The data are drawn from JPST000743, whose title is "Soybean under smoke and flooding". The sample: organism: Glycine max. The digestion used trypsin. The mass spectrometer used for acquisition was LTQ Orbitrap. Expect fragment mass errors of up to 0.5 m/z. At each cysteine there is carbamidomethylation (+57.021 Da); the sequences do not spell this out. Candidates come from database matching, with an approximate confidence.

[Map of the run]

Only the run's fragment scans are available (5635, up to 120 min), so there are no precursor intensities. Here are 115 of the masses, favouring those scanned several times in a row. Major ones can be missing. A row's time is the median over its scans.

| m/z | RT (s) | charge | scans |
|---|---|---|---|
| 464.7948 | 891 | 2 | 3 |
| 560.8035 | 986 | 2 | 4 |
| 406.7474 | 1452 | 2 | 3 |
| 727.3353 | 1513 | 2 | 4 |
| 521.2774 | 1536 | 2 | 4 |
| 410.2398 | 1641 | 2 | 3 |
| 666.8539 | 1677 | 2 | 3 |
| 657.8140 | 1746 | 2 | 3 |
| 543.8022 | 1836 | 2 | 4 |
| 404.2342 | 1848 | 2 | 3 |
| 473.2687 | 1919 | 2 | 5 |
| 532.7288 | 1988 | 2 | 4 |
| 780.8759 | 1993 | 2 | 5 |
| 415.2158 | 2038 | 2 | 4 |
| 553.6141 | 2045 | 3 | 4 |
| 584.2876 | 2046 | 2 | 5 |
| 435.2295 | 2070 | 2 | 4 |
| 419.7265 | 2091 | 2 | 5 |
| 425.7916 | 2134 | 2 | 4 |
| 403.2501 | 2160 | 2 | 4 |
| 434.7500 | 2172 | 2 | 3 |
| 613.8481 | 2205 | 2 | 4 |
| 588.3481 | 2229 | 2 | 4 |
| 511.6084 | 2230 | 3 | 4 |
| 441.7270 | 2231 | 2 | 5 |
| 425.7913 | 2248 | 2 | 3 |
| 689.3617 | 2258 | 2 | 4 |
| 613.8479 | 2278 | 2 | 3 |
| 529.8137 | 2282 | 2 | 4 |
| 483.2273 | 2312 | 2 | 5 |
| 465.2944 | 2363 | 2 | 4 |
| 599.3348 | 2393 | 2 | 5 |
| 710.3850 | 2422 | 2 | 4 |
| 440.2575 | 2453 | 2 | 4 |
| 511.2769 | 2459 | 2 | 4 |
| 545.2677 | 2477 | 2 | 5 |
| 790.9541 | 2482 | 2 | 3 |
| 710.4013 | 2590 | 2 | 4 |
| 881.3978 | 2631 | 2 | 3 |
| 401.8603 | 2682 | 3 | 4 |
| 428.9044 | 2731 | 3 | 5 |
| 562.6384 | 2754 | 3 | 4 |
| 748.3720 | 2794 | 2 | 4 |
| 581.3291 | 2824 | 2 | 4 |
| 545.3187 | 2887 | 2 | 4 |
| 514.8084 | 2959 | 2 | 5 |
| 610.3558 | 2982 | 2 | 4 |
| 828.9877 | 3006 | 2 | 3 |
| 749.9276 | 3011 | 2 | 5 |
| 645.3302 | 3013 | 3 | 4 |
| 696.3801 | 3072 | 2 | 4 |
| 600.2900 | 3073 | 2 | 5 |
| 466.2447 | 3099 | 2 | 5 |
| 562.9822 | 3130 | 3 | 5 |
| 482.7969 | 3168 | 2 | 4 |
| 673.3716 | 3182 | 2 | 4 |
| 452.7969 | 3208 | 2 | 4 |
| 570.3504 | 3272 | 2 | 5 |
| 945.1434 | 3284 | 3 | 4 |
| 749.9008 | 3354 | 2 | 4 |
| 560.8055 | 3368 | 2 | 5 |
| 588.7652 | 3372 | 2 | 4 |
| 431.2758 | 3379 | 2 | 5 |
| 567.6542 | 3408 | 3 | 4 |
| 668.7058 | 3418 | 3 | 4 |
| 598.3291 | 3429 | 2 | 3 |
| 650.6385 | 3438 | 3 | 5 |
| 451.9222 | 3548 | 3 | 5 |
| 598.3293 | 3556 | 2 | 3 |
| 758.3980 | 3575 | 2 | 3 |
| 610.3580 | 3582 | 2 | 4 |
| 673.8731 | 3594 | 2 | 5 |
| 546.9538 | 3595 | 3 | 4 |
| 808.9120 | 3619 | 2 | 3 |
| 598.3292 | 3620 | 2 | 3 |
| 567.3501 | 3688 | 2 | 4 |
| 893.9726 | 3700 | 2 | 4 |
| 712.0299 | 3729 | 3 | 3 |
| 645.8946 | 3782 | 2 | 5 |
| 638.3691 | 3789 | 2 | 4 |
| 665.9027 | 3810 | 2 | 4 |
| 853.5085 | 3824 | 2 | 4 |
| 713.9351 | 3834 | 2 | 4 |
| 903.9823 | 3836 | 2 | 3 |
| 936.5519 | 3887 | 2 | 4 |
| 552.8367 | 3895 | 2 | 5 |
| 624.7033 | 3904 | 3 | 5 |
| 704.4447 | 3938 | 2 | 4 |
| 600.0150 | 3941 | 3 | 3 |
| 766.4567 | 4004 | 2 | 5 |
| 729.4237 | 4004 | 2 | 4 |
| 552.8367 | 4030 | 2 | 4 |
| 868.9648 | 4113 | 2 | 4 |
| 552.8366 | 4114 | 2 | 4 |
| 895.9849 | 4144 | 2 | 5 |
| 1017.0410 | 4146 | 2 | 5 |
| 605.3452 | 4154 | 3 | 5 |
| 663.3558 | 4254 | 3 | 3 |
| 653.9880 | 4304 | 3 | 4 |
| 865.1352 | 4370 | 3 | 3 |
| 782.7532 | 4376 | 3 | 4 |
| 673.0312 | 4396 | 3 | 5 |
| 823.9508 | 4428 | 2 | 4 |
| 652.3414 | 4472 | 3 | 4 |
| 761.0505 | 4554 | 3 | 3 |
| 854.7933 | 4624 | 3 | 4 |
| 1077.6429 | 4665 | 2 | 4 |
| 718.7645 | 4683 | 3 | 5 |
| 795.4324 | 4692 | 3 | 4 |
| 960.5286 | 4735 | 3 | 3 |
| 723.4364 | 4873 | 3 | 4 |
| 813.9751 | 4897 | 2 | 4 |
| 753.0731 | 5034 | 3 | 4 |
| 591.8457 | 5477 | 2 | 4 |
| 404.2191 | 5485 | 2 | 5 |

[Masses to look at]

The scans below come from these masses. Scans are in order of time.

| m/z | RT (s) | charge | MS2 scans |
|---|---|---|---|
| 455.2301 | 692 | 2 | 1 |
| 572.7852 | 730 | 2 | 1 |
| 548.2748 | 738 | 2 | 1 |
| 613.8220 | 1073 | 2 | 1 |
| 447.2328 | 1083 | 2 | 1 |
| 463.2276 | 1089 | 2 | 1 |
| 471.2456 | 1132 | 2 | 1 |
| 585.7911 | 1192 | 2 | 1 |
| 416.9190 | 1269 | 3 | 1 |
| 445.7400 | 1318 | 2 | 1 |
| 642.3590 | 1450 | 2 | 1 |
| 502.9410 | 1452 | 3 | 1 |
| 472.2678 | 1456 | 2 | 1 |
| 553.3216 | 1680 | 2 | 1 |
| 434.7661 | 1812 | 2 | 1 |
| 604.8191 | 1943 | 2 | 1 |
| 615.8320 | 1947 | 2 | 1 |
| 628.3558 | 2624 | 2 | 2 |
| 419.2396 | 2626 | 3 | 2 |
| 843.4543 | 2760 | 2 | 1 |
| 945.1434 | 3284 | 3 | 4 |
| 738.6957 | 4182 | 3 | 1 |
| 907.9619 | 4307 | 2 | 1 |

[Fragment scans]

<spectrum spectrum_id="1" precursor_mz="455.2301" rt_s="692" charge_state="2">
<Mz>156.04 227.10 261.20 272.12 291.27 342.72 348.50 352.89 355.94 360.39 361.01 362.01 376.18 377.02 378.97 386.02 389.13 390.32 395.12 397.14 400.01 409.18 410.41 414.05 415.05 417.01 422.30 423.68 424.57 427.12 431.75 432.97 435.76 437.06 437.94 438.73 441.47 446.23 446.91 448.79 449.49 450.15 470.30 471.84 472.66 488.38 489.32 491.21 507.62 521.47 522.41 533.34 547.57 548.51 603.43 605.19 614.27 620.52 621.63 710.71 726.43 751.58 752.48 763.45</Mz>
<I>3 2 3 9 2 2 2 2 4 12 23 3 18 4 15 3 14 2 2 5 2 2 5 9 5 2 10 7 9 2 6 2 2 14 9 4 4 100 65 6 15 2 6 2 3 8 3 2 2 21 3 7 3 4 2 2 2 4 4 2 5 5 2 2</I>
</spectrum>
Marked peaks:
| m/z | ion |
|---|---|
| 422.30 | y3+ |
| 521.47 | y4+ |
| 620.52 | y5+ |
| 751.58 | y6+ |
| 376.18 | y6++ |
| 389.13 | b4+ |
| 488.38 | b5+ |
| 763.45 | b7+ |
| 272.12 | b3-H2O+ |
| 470.30 | b5-H2O+ |
| 446.23 | prec-H2O++ |
| 390.32 | b4+ M+1 |
| 489.32 | b5+ M+1 |
| 522.41 | y4+ M+1 |
| 752.48 | y6+ M+1 |
Leading candidate: GTMVVM[Oxidation]QK
Chance of being right: 99%
Other contenders: n/a

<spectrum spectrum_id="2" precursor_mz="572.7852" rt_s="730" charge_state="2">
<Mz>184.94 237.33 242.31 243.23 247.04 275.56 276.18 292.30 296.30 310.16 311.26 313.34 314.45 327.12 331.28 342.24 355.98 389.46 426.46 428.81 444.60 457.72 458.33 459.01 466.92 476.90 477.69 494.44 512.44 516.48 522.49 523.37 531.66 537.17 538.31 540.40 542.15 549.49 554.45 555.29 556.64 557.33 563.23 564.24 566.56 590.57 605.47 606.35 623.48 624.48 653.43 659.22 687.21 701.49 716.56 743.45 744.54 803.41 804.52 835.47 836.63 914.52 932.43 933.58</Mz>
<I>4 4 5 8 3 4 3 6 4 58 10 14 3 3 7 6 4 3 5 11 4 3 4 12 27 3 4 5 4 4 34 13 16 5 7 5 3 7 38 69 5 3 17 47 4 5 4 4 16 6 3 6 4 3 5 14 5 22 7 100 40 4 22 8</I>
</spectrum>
Marked peaks:
| m/z | ion |
|---|---|
| 310.16 | y2+ |
| 522.49 | y4+ |
| 659.22 | y5+ |
| 803.41 | y7+ |
| 932.43 | y8+ |
| 466.92 | y8++ |
| 342.24 | b3+ |
| 623.48 | b6+ |
| 835.47 | b8+ |
| 292.30 | y2-H2O+ |
| 914.52 | y8-H2O+ |
| 605.47 | b6-H2O+ |
| 564.24 | prec-H2O++ |
| 523.37 | y4+ M+1 |
| 624.48 | b6+ M+1 |
| 804.52 | y7+ M+1 |
| 836.63 | b8+ M+1 |
| 933.58 | y8+ M+1 |
Leading candidate: VLESGHPDYK
Chance of being right: 99%
Other contenders: n/a

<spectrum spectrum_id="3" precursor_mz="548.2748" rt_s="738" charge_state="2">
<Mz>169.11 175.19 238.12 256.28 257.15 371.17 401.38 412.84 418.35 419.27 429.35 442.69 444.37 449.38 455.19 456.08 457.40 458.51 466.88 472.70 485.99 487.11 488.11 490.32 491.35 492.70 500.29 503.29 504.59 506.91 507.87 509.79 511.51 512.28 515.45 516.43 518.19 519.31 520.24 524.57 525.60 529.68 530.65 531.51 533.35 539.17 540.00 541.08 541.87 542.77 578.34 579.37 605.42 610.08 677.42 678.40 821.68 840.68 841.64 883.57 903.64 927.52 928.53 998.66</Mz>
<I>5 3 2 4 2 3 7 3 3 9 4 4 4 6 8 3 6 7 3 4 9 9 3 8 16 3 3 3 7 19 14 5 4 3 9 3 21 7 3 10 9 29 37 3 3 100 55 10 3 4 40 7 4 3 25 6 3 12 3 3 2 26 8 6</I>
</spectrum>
Marked peaks:
| m/z | ion |
|---|---|
| 175.19 | y1+ |
| 491.35 | y4+ |
| 578.34 | y5+ |
| 677.42 | y6+ |
| 840.68 | y7+ |
| 927.52 | y8+ |
| 998.66 | y9+ |
| 169.11 | b2+ |
| 256.28 | b3+ |
| 419.27 | b4+ |
| 518.19 | b5+ |
| 605.42 | b6+ |
| 238.12 | b3-H2O+ |
| 401.38 | b4-H2O+ |
| 500.29 | b5-H2O+ |
| 490.32 | a5+ |
| 539.17 | prec-H2O++ |
| 519.31 | b5+ M+1 |
| 579.37 | y5+ M+1 |
| 841.64 | y7+ M+1 |
| 928.53 | y8+ M+1 |
Leading candidate: PASYVSTNTR
Chance of being right: 99%
Other contenders: n/a

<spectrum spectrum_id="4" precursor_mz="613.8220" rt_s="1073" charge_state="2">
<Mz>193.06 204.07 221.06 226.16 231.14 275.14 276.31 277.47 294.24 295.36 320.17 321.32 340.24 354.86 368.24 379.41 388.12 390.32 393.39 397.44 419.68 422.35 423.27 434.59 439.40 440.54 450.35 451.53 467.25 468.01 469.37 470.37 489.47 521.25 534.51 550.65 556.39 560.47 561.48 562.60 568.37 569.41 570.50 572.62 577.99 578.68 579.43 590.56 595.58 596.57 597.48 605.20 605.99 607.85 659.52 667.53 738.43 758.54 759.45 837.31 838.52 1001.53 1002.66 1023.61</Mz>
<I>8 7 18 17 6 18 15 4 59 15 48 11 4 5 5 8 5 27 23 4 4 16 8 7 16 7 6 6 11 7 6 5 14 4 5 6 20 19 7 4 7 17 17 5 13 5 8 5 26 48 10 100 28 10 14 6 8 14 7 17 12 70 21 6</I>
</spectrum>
Marked peaks:
| m/z | ion |
|---|---|
| 204.07 | y2+ |
| 390.32 | y4+ |
| 489.47 | y5+ |
| 560.47 | y6+ |
| 659.52 | y7+ |
| 758.54 | y8+ |
| 1001.53 | y11+ |
| 226.16 | b2+ |
| 340.24 | b4+ |
| 469.37 | b5+ |
| 568.37 | b6+ |
| 667.53 | b7+ |
| 738.43 | b8+ |
| 1023.61 | b11+ |
| 605.20 | prec-H2O++ |
| 561.48 | y6+ M+1 |
| 759.45 | y8+ M+1 |
| 1002.66 | y11+ M+1 |
Leading candidate: PQGGEVVAVGEGK
Chance of being right: 99%
Other contenders: n/a

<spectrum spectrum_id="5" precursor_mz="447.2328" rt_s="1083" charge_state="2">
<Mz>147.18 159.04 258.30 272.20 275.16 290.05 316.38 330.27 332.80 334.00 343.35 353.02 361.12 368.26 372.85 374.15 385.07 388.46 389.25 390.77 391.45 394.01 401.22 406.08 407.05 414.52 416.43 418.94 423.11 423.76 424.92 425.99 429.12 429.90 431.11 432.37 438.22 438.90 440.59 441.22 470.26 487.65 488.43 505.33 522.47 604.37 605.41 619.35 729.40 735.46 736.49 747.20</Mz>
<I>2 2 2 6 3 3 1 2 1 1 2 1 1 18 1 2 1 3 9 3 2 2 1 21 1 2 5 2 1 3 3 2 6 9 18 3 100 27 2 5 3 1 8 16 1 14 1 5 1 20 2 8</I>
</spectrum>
Relative to scan 1, this peptide measures about 15.99 Da lighter. Recurring here: scan 1's b4+ and b5+. Shifted by that mass, divided by the ion's charge: scan 1's y3+ to 406.08, y4+ to 505.33, y5+ to 604.37, y6+ to 735.46, y6++ to 368.26.
Marked peaks:
| m/z | ion |
|---|---|
| 275.16 | y2+ |
| 406.08 | y3+ |
| 505.33 | y4+ |
| 604.37 | y5+ |
| 735.46 | y6+ |
| 368.26 | y6++ |
| 159.04 | b2+ |
| 290.05 | b3+ |
| 389.25 | b4+ |
| 488.43 | b5+ |
| 619.35 | b6+ |
| 272.20 | b3-H2O+ |
| 470.26 | b5-H2O+ |
| 438.22 | prec-H2O++ |
| 407.05 | y3+ M+1 |
| 605.41 | y5+ M+1 |
| 736.49 | y6+ M+1 |
Leading candidate: GTMVVMQK
Chance of being right: 99%
Other contenders: n/a

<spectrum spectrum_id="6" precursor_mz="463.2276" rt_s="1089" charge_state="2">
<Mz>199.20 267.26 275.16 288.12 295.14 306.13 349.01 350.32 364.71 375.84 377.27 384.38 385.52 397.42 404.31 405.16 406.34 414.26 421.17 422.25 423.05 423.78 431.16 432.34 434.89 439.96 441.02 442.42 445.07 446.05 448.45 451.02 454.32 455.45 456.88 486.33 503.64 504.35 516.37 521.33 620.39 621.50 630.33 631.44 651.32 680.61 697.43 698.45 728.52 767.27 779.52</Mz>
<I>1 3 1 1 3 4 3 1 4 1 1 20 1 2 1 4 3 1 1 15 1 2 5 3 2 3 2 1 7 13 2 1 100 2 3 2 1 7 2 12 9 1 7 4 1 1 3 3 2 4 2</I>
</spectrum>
Compared with scan 1, the neutral mass is about 16.00 Da heavier. Recurring here: that scan's y3+, y4+ and y5+. Moved by the same mass, divided by the ion's charge: that scan's b7+ to 779.52, y6++ to 384.38.
Marked peaks:
| m/z | ion |
|---|---|
| 422.25 | y3+ |
| 521.33 | y4+ |
| 620.39 | y5+ |
| 384.38 | y6++ |
| 306.13 | b3+ |
| 779.52 | b7+ |
| 486.33 | b5-H2O+ |
| 454.32 | prec-H2O++ |
| 621.50 | y5+ M+1 |
Leading candidate: GTM[Oxidation]VVM[Oxidation]QK
Chance of being right: 99%
Other contenders: n/a

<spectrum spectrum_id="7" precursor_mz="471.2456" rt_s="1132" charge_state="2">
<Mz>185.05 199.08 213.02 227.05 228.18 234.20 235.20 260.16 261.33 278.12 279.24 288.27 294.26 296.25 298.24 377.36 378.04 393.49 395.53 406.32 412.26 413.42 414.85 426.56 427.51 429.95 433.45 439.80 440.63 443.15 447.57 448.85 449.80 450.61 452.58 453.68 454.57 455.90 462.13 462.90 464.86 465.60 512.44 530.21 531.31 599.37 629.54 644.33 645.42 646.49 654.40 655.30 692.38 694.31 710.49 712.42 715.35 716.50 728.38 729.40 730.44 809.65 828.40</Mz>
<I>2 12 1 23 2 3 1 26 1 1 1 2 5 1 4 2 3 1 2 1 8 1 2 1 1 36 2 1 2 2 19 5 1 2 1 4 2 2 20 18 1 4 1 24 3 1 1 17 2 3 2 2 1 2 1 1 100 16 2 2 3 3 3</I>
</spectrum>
Marked peaks:
| m/z | ion |
|---|---|
| 530.21 | y4+ |
| 644.33 | y5+ |
| 715.35 | y6+ |
| 828.40 | y7+ |
| 227.05 | b2+ |
| 298.24 | b3+ |
| 412.26 | b4+ |
| 646.49 | b6+ |
| 199.08 | a2+ |
| 462.13 | prec-H2O++ |
| 413.42 | b4+ M+1 |
| 531.31 | y4+ M+1 |
| 645.42 | y5+ M+1 |
| 716.50 | y6+ M+1 |
Leading candidate: LLANPHYN
Chance of being right: 99%
Other contenders: n/a

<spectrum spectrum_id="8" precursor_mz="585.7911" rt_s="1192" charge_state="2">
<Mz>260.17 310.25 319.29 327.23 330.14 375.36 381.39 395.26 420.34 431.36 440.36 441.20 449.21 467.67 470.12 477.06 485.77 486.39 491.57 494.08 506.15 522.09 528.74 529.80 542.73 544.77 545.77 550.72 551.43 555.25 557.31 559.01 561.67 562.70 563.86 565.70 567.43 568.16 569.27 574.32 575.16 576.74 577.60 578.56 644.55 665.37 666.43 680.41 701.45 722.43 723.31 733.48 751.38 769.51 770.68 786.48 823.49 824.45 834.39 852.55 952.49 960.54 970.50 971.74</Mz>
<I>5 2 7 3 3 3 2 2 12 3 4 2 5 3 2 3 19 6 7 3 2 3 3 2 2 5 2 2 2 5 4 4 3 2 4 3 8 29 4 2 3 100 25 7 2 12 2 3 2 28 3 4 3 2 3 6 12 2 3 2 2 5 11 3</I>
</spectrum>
Marked peaks:
| m/z | ion |
|---|---|
| 319.29 | y3+ |
| 420.34 | y4+ |
| 665.37 | y7+ |
| 722.43 | y8+ |
| 823.49 | y9+ |
| 970.50 | y10+ |
| 485.77 | y10++ |
| 680.41 | b7+ |
| 751.38 | b8+ |
| 852.55 | b9+ |
| 952.49 | y10-H2O+ |
| 431.36 | b4-H2O+ |
| 733.48 | b8-H2O+ |
| 834.39 | b9-H2O+ |
| 576.74 | prec-H2O++ |
| 666.43 | y7+ M+1 |
| 723.31 | y8+ M+1 |
| 824.45 | y9+ M+1 |
Leading candidate: ISFTGSSATGSR
Chance of being right: 99%
Other contenders: n/a

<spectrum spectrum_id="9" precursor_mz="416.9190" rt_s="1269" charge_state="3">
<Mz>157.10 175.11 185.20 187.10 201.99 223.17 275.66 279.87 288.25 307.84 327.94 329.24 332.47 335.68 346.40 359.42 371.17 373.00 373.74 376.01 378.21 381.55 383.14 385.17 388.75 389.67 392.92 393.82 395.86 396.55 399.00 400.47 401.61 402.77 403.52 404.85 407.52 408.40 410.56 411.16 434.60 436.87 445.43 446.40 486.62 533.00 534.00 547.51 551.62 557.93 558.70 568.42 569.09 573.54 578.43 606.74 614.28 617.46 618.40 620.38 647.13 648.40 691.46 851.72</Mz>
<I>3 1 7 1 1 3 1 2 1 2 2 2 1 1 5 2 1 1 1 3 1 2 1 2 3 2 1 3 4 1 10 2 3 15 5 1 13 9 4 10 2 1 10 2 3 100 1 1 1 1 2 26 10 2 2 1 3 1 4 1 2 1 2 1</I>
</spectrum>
Marked peaks:
| m/z | ion |
|---|---|
| 445.43 | y4+ |
| 223.17 | y4++ |
| 533.00 | y10++ |
| 568.42 | y11++ |
| 185.20 | b2+ |
| 691.46 | b7+ |
| 346.40 | b7++ |
| 402.77 | b8++ |
| 393.82 | b8-H2O++ |
| 157.10 | a2+ |
| 411.16 | prec-H2O+++ |
| 446.40 | y4+ M+1 |
Leading candidate: LAGRPPVLPSNK
Chance of being right: 99%
Other contenders: n/a

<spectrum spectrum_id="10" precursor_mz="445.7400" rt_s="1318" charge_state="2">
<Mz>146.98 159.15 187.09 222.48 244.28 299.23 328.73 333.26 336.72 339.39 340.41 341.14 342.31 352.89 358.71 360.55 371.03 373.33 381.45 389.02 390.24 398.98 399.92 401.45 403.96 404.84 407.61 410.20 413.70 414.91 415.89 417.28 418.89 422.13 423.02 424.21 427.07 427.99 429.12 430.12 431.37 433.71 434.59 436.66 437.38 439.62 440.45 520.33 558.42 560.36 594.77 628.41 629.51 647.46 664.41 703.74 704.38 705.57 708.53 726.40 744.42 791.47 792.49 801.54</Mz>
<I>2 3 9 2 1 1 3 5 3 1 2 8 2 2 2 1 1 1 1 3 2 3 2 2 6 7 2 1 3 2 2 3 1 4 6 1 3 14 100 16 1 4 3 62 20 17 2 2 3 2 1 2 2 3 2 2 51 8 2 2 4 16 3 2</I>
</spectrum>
Marked peaks:
| m/z | ion |
|---|---|
| 333.26 | y2+ |
| 647.46 | y5+ |
| 704.38 | y6+ |
| 791.47 | y7+ |
| 187.09 | b2+ |
| 558.42 | b6+ |
| 744.42 | b7+ |
| 417.28 | a5+ |
| 436.66 | prec-H2O++ |
| 705.57 | y6+ M+1 |
| 792.49 | y7+ M+1 |
Leading candidate: VSGSNLWK
Chance of being right: 95%
Other contenders: n/a

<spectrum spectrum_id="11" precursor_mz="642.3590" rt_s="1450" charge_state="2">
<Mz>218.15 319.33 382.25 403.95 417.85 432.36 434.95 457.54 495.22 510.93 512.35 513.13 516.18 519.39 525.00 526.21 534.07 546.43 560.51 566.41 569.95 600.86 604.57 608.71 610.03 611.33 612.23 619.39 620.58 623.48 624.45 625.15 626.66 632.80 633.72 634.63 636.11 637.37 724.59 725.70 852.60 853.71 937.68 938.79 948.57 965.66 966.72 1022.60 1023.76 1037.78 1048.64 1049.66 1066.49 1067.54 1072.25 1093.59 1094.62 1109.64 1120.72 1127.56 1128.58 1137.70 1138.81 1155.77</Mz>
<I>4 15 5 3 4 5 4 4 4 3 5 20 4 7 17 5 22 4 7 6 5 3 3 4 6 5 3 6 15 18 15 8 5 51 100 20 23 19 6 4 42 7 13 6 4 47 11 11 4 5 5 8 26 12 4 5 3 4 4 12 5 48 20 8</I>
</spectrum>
Marked peaks:
| m/z | ion |
|---|---|
| 218.15 | y2+ |
| 319.33 | y3+ |
| 432.36 | y4+ |
| 560.51 | y5+ |
| 1127.56 | y10+ |
| 566.41 | b4+ |
| 637.37 | b5+ |
| 724.59 | b6+ |
| 852.60 | b7+ |
| 965.66 | b8+ |
| 1066.49 | b9+ |
| 534.07 | b9++ |
| 1137.70 | b10+ |
| 619.39 | b5-H2O+ |
| 620.58 | b5-NH3+ |
| 948.57 | b8-NH3+ |
| 1048.64 | b9-H2O+ |
| 1049.66 | b9-NH3+ |
| 1120.72 | b10-NH3+ |
| 937.68 | a8+ |
| 633.72 | prec-H2O++ |
| 725.70 | b6+ M+1 |
| 853.71 | b7+ M+1 |
| 966.72 | b8+ M+1 |
| 1067.54 | b9+ M+1 |
| 1128.58 | y10+ M+1 |
| 1138.81 | b10+ M+1 |
Leading candidate: RVFYASQITAK
Chance of being right: 75%
Other contenders: RVFYASQLTAK - 25%
Leucine and isoleucine cannot be told apart here.

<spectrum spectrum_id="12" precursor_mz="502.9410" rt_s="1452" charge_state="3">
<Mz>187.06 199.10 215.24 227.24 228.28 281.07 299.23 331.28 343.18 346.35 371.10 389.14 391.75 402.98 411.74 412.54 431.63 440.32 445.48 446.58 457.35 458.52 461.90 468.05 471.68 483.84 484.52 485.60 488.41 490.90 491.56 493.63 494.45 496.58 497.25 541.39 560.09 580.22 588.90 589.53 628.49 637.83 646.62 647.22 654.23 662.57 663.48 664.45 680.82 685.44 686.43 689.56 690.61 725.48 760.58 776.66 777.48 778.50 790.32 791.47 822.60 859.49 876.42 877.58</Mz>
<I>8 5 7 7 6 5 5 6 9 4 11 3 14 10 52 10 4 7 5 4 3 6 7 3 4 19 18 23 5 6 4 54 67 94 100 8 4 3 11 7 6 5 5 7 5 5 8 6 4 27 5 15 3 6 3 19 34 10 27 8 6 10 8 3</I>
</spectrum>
Marked peaks:
| m/z | ion |
|---|---|
| 331.28 | y3+ |
| 541.39 | y5+ |
| 725.48 | y7+ |
| 822.60 | y8+ |
| 411.74 | y8++ |
| 215.24 | b2+ |
| 371.10 | b3+ |
| 685.44 | b6+ |
| 391.75 | b7++ |
| 483.84 | b9++ |
| 588.90 | b11++ |
| 680.82 | b13++ |
| 402.98 | y8-H2O++ |
| 187.06 | a2+ |
| 343.18 | a3+ or b6++ |
| 497.25 | prec-H2O+++ |
| 686.43 | b6+ M+1 |
Leading candidate: TLRPGCPPSPIPSK
Chance of being right: 99%
Other contenders: n/a

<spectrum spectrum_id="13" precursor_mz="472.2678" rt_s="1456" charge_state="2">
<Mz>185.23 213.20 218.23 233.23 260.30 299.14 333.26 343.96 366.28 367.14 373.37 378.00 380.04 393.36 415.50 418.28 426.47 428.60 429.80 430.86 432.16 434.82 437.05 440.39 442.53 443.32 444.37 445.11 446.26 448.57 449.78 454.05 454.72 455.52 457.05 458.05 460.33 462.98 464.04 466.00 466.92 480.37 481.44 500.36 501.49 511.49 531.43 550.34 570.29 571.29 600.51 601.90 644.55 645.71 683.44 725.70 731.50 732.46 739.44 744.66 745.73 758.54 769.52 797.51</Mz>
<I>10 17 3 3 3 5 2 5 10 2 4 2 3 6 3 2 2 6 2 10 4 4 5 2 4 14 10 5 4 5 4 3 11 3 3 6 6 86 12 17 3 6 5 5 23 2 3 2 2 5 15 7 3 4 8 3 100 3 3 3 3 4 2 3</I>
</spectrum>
Marked peaks:
| m/z | ion |
|---|---|
| 373.37 | y3+ |
| 501.49 | y5+ |
| 600.51 | y6+ |
| 731.50 | y7+ |
| 366.28 | y7++ |
| 213.20 | b2+ |
| 443.32 | b4+ |
| 500.36 | b5+ |
| 571.29 | b6+ |
| 797.51 | b8+ |
| 185.23 | a2+ |
| 462.98 | prec-H2O++ |
| 732.46 | y7+ M+1 |
Leading candidate: LVMVGAPEK
Chance of being right: 98%
Other contenders: n/a

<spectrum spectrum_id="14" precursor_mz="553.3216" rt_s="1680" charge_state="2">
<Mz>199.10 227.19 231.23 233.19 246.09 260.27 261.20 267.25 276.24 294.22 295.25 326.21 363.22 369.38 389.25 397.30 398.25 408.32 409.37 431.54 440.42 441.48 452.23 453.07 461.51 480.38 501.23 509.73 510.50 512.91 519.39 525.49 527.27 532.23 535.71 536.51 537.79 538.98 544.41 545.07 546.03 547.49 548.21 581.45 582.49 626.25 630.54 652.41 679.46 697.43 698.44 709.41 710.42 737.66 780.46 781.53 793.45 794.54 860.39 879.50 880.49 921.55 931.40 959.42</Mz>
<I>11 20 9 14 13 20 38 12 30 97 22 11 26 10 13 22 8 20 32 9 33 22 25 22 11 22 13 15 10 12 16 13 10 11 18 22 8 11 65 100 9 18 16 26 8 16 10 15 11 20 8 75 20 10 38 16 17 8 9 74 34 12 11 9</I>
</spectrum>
Marked peaks:
| m/z | ion |
|---|---|
| 246.09 | y2+ |
| 409.37 | y3+ |
| 480.38 | y4+ |
| 581.45 | y5+ |
| 652.41 | y6+ |
| 709.41 | y7+ |
| 780.46 | y8+ |
| 879.50 | y9+ |
| 440.42 | y9++ |
| 227.19 | b2+ |
| 326.21 | b3+ |
| 397.30 | b4+ |
| 525.49 | b6+ |
| 697.43 | b8+ |
| 679.46 | b8-H2O+ |
| 369.38 | a4+ |
| 544.41 | prec-H2O++ |
| 398.25 | b4+ M+1 |
| 582.49 | y5+ M+1 |
| 698.44 | b8+ M+1 |
| 710.42 | y7+ M+1 |
| 781.53 | y8+ M+1 |
| 880.49 | y9+ M+1 |
Leading candidate: LIVAGATAYAR
Chance of being right: 99%
Other contenders: n/a

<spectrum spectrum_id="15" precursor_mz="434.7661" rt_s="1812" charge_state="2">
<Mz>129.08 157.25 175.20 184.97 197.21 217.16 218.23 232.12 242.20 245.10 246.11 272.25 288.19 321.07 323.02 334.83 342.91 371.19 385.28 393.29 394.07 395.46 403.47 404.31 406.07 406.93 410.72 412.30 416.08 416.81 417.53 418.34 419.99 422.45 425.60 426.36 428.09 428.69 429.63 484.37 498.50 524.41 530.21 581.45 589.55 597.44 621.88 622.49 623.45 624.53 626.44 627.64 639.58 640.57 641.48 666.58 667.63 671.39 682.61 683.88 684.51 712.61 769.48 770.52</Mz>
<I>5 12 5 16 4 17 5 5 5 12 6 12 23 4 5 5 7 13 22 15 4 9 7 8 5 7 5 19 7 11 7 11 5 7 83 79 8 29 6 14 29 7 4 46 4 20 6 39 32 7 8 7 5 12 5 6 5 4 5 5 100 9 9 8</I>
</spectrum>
Marked peaks:
| m/z | ion |
|---|---|
| 175.20 | y1+ |
| 272.25 | y2+ |
| 385.28 | y3+ |
| 498.50 | y4+ |
| 684.51 | y6+ |
| 242.20 | b3+ |
| 371.19 | b4+ |
| 484.37 | b5+ |
| 597.44 | b6+ |
| 157.25 | a2+ |
| 425.60 | prec-H2O++ |
Leading candidate: AIGEIIPR
Chance of being right: 99%
Other contenders: n/a

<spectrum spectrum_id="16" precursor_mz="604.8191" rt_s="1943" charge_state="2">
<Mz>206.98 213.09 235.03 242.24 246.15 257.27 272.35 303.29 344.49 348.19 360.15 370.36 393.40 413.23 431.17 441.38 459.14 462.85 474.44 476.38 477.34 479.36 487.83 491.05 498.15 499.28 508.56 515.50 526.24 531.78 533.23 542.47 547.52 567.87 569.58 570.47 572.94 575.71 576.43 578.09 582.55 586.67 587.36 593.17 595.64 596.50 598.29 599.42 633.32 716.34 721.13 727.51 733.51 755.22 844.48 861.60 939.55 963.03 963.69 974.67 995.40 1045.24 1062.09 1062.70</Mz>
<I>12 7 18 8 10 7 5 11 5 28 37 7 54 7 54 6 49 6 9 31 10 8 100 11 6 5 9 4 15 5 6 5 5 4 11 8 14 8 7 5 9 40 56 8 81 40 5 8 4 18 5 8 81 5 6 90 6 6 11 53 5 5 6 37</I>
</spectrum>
Marked peaks:
| m/z | ion |
|---|---|
| 393.40 | y3+ |
| 508.56 | y4+ |
| 303.29 | y5++ |
| 733.51 | y6+ |
| 861.60 | y7+ |
| 974.67 | y8+ |
| 487.83 | y8++ |
| 569.58 | y9++ |
| 348.19 | b3+ |
| 476.38 | b4+ |
| 963.69 | b8+ |
| 1062.70 | b9+ |
| 844.48 | y7-NH3+ |
| 587.36 | b5-NH3+ |
| 576.43 | a5+ |
| 595.64 | prec-H2O++ |
| 477.34 | b4+ M+1 |
Leading candidate: AYLQQPDFVK
Chance of being right: 98%
Other contenders: n/a

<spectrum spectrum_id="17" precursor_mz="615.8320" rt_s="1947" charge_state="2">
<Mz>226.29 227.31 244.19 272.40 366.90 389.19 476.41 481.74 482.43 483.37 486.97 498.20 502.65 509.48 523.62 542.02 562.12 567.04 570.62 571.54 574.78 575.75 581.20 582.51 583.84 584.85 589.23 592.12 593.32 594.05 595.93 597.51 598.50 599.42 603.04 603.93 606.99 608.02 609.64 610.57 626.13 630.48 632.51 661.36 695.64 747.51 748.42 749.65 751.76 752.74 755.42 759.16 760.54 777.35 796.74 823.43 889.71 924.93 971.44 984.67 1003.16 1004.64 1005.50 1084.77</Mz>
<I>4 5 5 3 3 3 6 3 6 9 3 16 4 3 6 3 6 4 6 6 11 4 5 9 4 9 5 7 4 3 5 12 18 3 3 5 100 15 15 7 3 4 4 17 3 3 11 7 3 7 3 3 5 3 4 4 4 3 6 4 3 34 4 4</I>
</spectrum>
Marked peaks:
| m/z | ion |
|---|---|
| 476.41 | y4+ |
| 661.36 | y6+ |
| 760.54 | y7+ |
| 889.71 | y8+ |
| 1004.64 | y9+ |
| 227.31 | b2+ |
| 570.62 | b5+ |
| 755.42 | b7+ |
| 971.44 | b9+ |
| 1084.77 | b10+ |
| 606.99 | prec-H2O++ |
| 1005.50 | y9+ M+1 |
Leading candidate: LLDEVNASELK
Chance of being right: 99%
Other contenders: n/a

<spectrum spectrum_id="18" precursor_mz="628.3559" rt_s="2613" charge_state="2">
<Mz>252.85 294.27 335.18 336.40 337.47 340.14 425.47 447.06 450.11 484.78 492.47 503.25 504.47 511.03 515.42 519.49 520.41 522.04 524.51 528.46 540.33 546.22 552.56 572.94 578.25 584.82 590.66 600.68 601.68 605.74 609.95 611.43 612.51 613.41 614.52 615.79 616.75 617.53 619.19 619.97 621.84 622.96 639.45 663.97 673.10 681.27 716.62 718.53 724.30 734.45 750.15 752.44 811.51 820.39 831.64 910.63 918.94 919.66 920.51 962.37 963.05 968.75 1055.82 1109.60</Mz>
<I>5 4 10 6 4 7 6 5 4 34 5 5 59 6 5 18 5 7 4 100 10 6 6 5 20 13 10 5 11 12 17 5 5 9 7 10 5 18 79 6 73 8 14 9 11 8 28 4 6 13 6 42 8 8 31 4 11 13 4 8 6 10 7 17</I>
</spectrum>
Marked peaks:
| m/z | ion |
|---|---|
| 294.27 | y2+ |
| 504.47 | y4+ |
| 617.53 | y5+ |
| 716.62 | y6+ |
| 831.64 | y7+ |
| 968.75 | y8+ |
| 484.78 | y8++ |
| 1055.82 | y9+ |
| 528.46 | y9++ |
| 540.33 | b5+ |
| 639.45 | b6+ |
| 752.44 | b7+ |
| 1109.60 | b10+ |
| 519.49 | y9-H2O++ |
| 734.45 | b7-H2O+ |
| 611.43 | a6+ |
| 619.19 | prec-H2O++ |
Leading candidate: SLSHDVIPLFK
Chance of being right: 99%
Other contenders: n/a

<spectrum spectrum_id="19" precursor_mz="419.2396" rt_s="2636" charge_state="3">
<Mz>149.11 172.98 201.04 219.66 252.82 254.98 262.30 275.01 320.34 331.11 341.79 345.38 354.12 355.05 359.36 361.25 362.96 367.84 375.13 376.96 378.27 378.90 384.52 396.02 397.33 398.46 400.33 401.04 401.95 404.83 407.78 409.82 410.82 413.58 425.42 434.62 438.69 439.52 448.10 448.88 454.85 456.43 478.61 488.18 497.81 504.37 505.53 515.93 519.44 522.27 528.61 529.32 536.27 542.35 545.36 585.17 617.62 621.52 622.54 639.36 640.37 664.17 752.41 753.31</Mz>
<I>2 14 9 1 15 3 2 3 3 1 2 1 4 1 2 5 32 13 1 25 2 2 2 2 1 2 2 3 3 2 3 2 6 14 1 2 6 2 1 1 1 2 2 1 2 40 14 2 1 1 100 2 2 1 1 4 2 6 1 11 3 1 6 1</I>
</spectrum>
The same neutral mass as scan 18, in a different charge state and at about the same time. The peaks in common include scan 18's b6+, b7+, y4+, y5+ and y9++.
Marked peaks:
| m/z | ion |
|---|---|
| 504.37 | y4+ |
| 252.82 | y4++ |
| 617.62 | y5+ |
| 528.61 | y9++ |
| 585.17 | y10++ |
| 201.04 | b2+ |
| 639.36 | b6+ |
| 320.34 | b6++ |
| 752.41 | b7+ |
| 376.96 | b7++ |
| 367.84 | b7-H2O++ |
| 172.98 | a2+ |
| 413.58 | prec-H2O+++ |
| 505.53 | y4+ M+1 |
| 640.37 | b6+ M+1 |
| 753.31 | b7+ M+1 |
Leading candidate: SLSHDVIPLFK
Chance of being right: 95%
Other contenders: n/a

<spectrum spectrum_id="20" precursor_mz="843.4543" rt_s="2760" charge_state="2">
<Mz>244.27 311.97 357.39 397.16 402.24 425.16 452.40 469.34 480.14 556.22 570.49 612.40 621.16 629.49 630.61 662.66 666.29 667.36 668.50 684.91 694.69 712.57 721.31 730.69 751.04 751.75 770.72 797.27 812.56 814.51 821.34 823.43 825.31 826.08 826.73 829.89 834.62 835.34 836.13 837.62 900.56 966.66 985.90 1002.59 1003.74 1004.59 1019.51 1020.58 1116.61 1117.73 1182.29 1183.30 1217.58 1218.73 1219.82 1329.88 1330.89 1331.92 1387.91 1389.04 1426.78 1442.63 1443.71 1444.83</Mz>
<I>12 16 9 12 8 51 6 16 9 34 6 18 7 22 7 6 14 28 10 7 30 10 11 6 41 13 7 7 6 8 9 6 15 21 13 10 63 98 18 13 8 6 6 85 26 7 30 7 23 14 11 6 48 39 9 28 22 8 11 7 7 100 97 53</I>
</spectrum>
Marked peaks:
| m/z | ion |
|---|---|
| 244.27 | y2+ |
| 357.39 | y3+ |
| 667.36 | y5+ |
| 1002.59 | y8+ |
| 1116.61 | y9+ |
| 1217.58 | y10+ |
| 1387.91 | y12+ |
| 694.69 | y12++ |
| 751.04 | y13++ |
| 469.34 | b5+ |
| 570.49 | b6+ |
| 1019.51 | b10+ |
| 1442.63 | b13+ |
| 452.40 | b5-NH3+ |
| 666.29 | b7-H2O+ or y11++ |
| 834.62 | prec-H2O++ |
| 835.34 | prec-NH3++ |
| 668.50 | y5+ M+1 |
| 1003.74 | y8+ M+1 |
| 1020.58 | b10+ M+1 |
| 1117.73 | y9+ M+1 |
| 1218.73 | y10+ M+1 |
| 1389.04 | y12+ M+1 |
| 1443.71 | b13+ M+1 |
Leading candidate: GQIGITNPTHYFLPK
Chance of being right: 99%
Other contenders: n/a

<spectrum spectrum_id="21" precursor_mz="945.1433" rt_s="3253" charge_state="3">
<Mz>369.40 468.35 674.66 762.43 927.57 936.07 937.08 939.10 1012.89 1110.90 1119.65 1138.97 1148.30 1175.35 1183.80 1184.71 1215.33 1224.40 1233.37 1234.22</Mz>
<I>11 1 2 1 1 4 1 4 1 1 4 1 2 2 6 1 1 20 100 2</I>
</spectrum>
Marked peaks:
| m/z | ion |
|---|---|
| 369.40 | y3+ |
| 1119.65 | b20++ |
| 1183.80 | b22++ |
| 1233.37 | b23++ |
| 1224.40 | b23-H2O++ |
| 939.10 | prec-H2O+++ |
Leading candidate: YIPSNTFSHYDQVLDATATLGAVPPR
Chance of being right: 60%
Other contenders: n/a

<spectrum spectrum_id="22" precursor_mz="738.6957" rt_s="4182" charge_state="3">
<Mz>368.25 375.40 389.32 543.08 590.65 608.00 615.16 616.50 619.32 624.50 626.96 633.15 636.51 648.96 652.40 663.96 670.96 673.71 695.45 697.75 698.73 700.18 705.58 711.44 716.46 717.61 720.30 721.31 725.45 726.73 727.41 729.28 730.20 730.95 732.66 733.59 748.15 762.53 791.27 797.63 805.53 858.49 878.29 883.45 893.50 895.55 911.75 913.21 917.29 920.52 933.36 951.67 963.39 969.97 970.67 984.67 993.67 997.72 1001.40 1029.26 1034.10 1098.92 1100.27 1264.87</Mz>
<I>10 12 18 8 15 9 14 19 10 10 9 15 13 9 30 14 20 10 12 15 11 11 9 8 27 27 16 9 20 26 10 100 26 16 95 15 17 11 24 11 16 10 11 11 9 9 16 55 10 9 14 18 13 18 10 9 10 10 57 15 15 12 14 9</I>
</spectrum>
Marked peaks:
| m/z | ion |
|---|---|
| 389.32 | y3+ |
| 633.15 | y5+ |
| 1029.26 | y18++ |
| 543.08 | b10++ |
| 616.50 | b11++ |
| 717.61 | b13++ |
| 791.27 | b14++ |
| 913.21 | b16++ |
| 969.97 | b17++ |
| 1034.10 | b18++ |
| 615.16 | y10++ or y5-H2O+ |
| 732.66 | prec-H2O+++ |
Leading candidate: RPGAPLETYVFAMFDENQK as its M+1 isotope
Chance of being right: 99%
Other contenders: n/a

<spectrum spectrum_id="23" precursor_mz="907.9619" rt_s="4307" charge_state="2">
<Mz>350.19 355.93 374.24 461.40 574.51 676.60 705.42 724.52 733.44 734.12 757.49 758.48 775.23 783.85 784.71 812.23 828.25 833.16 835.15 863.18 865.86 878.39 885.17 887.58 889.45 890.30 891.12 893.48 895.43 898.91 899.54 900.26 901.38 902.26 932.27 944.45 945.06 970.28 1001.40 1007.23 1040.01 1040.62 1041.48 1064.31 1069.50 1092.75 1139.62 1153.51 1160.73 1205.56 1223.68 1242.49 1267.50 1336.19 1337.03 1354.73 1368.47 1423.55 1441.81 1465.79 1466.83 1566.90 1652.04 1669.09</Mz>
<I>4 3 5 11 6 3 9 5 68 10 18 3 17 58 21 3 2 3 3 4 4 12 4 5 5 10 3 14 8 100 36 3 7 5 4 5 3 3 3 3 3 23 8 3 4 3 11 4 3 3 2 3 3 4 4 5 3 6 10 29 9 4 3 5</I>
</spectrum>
Marked peaks:
| m/z | ion |
|---|---|
| 374.24 | y3+ |
| 461.40 | y4+ |
| 574.51 | y5+ |
| 705.42 | y6+ |
| 893.48 | y8+ |
| 1040.62 | y9+ |
| 1139.62 | y10+ |
| 1465.79 | y13+ |
| 733.44 | y13++ |
| 1566.90 | y14+ |
| 783.85 | y14++ |
| 350.19 | b3+ |
| 1354.73 | b12+ |
| 1441.81 | b13+ |
| 757.49 | b7-H2O+ |
| 1223.68 | b11-H2O+ |
| 898.91 | prec-H2O++ |
| 1041.48 | y9+ M+1 |
| 1466.83 | y13+ M+1 |
Leading candidate: TFTPTQVFGMMLSNLK
Chance of being right: 99%
Other contenders: n/a

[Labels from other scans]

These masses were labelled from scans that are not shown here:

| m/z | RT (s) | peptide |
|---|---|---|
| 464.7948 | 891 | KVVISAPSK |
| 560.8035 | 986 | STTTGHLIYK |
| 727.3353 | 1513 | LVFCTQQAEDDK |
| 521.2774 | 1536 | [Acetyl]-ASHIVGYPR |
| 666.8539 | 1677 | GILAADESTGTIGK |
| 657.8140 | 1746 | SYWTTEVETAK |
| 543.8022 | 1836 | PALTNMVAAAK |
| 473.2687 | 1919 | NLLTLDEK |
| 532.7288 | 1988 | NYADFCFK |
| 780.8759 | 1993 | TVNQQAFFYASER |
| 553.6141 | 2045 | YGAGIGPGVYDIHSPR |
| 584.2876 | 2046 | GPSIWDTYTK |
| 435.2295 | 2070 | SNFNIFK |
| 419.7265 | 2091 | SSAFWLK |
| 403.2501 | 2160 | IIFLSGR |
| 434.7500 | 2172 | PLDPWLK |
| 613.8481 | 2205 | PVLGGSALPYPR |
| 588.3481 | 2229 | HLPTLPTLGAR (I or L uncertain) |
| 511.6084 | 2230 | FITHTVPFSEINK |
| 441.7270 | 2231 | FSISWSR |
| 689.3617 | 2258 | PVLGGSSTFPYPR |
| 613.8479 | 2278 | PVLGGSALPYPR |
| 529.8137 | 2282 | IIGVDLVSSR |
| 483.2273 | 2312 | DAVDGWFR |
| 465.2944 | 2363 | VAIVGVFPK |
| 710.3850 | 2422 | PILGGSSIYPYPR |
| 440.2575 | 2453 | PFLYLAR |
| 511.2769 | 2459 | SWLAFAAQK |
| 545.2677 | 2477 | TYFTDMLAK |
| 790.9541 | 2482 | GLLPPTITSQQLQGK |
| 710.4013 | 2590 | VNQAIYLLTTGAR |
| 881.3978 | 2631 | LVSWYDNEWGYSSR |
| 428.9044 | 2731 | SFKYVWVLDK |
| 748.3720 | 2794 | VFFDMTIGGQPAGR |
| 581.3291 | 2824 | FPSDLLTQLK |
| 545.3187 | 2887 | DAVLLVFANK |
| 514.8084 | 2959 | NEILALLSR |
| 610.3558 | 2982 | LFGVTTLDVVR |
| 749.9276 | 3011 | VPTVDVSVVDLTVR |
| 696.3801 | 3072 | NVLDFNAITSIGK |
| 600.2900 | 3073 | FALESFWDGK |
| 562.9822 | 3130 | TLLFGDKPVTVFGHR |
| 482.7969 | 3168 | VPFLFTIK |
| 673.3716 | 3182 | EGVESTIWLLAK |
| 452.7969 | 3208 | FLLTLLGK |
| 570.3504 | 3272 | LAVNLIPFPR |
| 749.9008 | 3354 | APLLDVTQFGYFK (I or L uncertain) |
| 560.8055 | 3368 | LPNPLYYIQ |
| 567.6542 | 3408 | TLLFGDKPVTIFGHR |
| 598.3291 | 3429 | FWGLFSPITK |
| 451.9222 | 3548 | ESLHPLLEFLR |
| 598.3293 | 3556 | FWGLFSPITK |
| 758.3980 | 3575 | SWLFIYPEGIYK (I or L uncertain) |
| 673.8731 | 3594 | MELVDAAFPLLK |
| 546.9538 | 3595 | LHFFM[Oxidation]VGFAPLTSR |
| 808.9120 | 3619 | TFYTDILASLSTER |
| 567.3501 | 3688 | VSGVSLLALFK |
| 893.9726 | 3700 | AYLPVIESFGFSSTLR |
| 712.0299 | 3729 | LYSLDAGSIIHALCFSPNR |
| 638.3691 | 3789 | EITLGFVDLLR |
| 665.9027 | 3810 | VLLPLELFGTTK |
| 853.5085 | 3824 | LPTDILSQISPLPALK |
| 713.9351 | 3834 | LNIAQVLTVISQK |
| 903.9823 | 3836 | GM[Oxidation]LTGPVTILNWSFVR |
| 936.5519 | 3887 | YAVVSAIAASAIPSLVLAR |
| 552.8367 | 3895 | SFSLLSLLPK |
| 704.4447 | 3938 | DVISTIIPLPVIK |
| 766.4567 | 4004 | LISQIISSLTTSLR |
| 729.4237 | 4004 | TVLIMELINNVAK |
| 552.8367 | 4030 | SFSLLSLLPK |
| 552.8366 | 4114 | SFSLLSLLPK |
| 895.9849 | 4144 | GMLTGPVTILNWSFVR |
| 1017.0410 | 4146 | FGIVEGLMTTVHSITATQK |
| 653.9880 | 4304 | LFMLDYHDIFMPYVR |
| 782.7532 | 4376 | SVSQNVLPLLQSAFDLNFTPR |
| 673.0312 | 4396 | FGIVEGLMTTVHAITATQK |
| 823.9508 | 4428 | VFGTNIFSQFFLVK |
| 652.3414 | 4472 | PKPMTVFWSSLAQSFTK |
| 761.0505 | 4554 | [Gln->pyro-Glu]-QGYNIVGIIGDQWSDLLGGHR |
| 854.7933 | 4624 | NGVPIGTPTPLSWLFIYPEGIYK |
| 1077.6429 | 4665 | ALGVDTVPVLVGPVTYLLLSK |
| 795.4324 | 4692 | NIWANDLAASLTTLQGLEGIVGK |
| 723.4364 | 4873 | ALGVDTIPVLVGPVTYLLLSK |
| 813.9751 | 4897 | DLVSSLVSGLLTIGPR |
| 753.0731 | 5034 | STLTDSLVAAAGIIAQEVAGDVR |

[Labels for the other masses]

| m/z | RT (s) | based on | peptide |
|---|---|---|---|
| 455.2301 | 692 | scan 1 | GTMVVM[Oxidation]QK |
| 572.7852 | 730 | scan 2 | VLESGHPDYK |
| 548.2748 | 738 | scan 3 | PASYVSTNTR |
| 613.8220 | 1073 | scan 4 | PQGGEVVAVGEGK |
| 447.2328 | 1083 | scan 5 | GTMVVMQK |
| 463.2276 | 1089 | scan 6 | GTM[Oxidation]VVM[Oxidation]QK |
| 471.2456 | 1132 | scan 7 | LLANPHYN |
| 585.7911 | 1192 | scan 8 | ISFTGSSATGSR |
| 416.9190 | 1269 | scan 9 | LAGRPPVLPSNK |
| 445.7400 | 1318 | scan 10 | VSGSNLWK |
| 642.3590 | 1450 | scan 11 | RVFYASQITAK (I or L uncertain) |
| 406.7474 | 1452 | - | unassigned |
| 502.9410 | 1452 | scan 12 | TLRPGCPPSPIPSK |
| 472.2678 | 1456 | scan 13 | LVMVGAPEK |
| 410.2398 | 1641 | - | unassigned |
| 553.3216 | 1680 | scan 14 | LIVAGATAYAR |
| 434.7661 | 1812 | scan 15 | AIGEIIPR |
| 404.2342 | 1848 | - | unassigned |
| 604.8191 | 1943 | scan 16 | AYLQQPDFVK |
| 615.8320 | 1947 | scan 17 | LLDEVNASELK |
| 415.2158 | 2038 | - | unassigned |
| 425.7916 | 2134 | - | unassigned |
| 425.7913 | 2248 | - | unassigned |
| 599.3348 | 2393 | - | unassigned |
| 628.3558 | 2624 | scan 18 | SLSHDVIPLFK |
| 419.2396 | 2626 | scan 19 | SLSHDVIPLFK |
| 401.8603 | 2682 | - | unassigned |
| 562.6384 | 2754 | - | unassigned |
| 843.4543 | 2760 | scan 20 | GQIGITNPTHYFLPK |
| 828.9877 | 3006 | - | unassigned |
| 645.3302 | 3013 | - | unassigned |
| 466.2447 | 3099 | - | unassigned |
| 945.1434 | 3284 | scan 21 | YIPSNTFSHYDQVLDATATLGAVPPR (uncertain) |
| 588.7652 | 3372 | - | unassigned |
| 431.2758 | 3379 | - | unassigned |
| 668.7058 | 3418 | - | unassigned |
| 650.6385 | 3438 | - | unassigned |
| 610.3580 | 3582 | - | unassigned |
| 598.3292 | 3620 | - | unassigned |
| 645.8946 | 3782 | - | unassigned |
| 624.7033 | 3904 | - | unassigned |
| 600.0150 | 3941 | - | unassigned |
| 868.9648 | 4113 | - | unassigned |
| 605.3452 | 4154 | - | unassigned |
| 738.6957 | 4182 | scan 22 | RPGAPLETYVFAMFDENQK as its M+1 isotope |
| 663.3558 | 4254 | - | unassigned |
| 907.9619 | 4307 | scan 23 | TFTPTQVFGMMLSNLK |
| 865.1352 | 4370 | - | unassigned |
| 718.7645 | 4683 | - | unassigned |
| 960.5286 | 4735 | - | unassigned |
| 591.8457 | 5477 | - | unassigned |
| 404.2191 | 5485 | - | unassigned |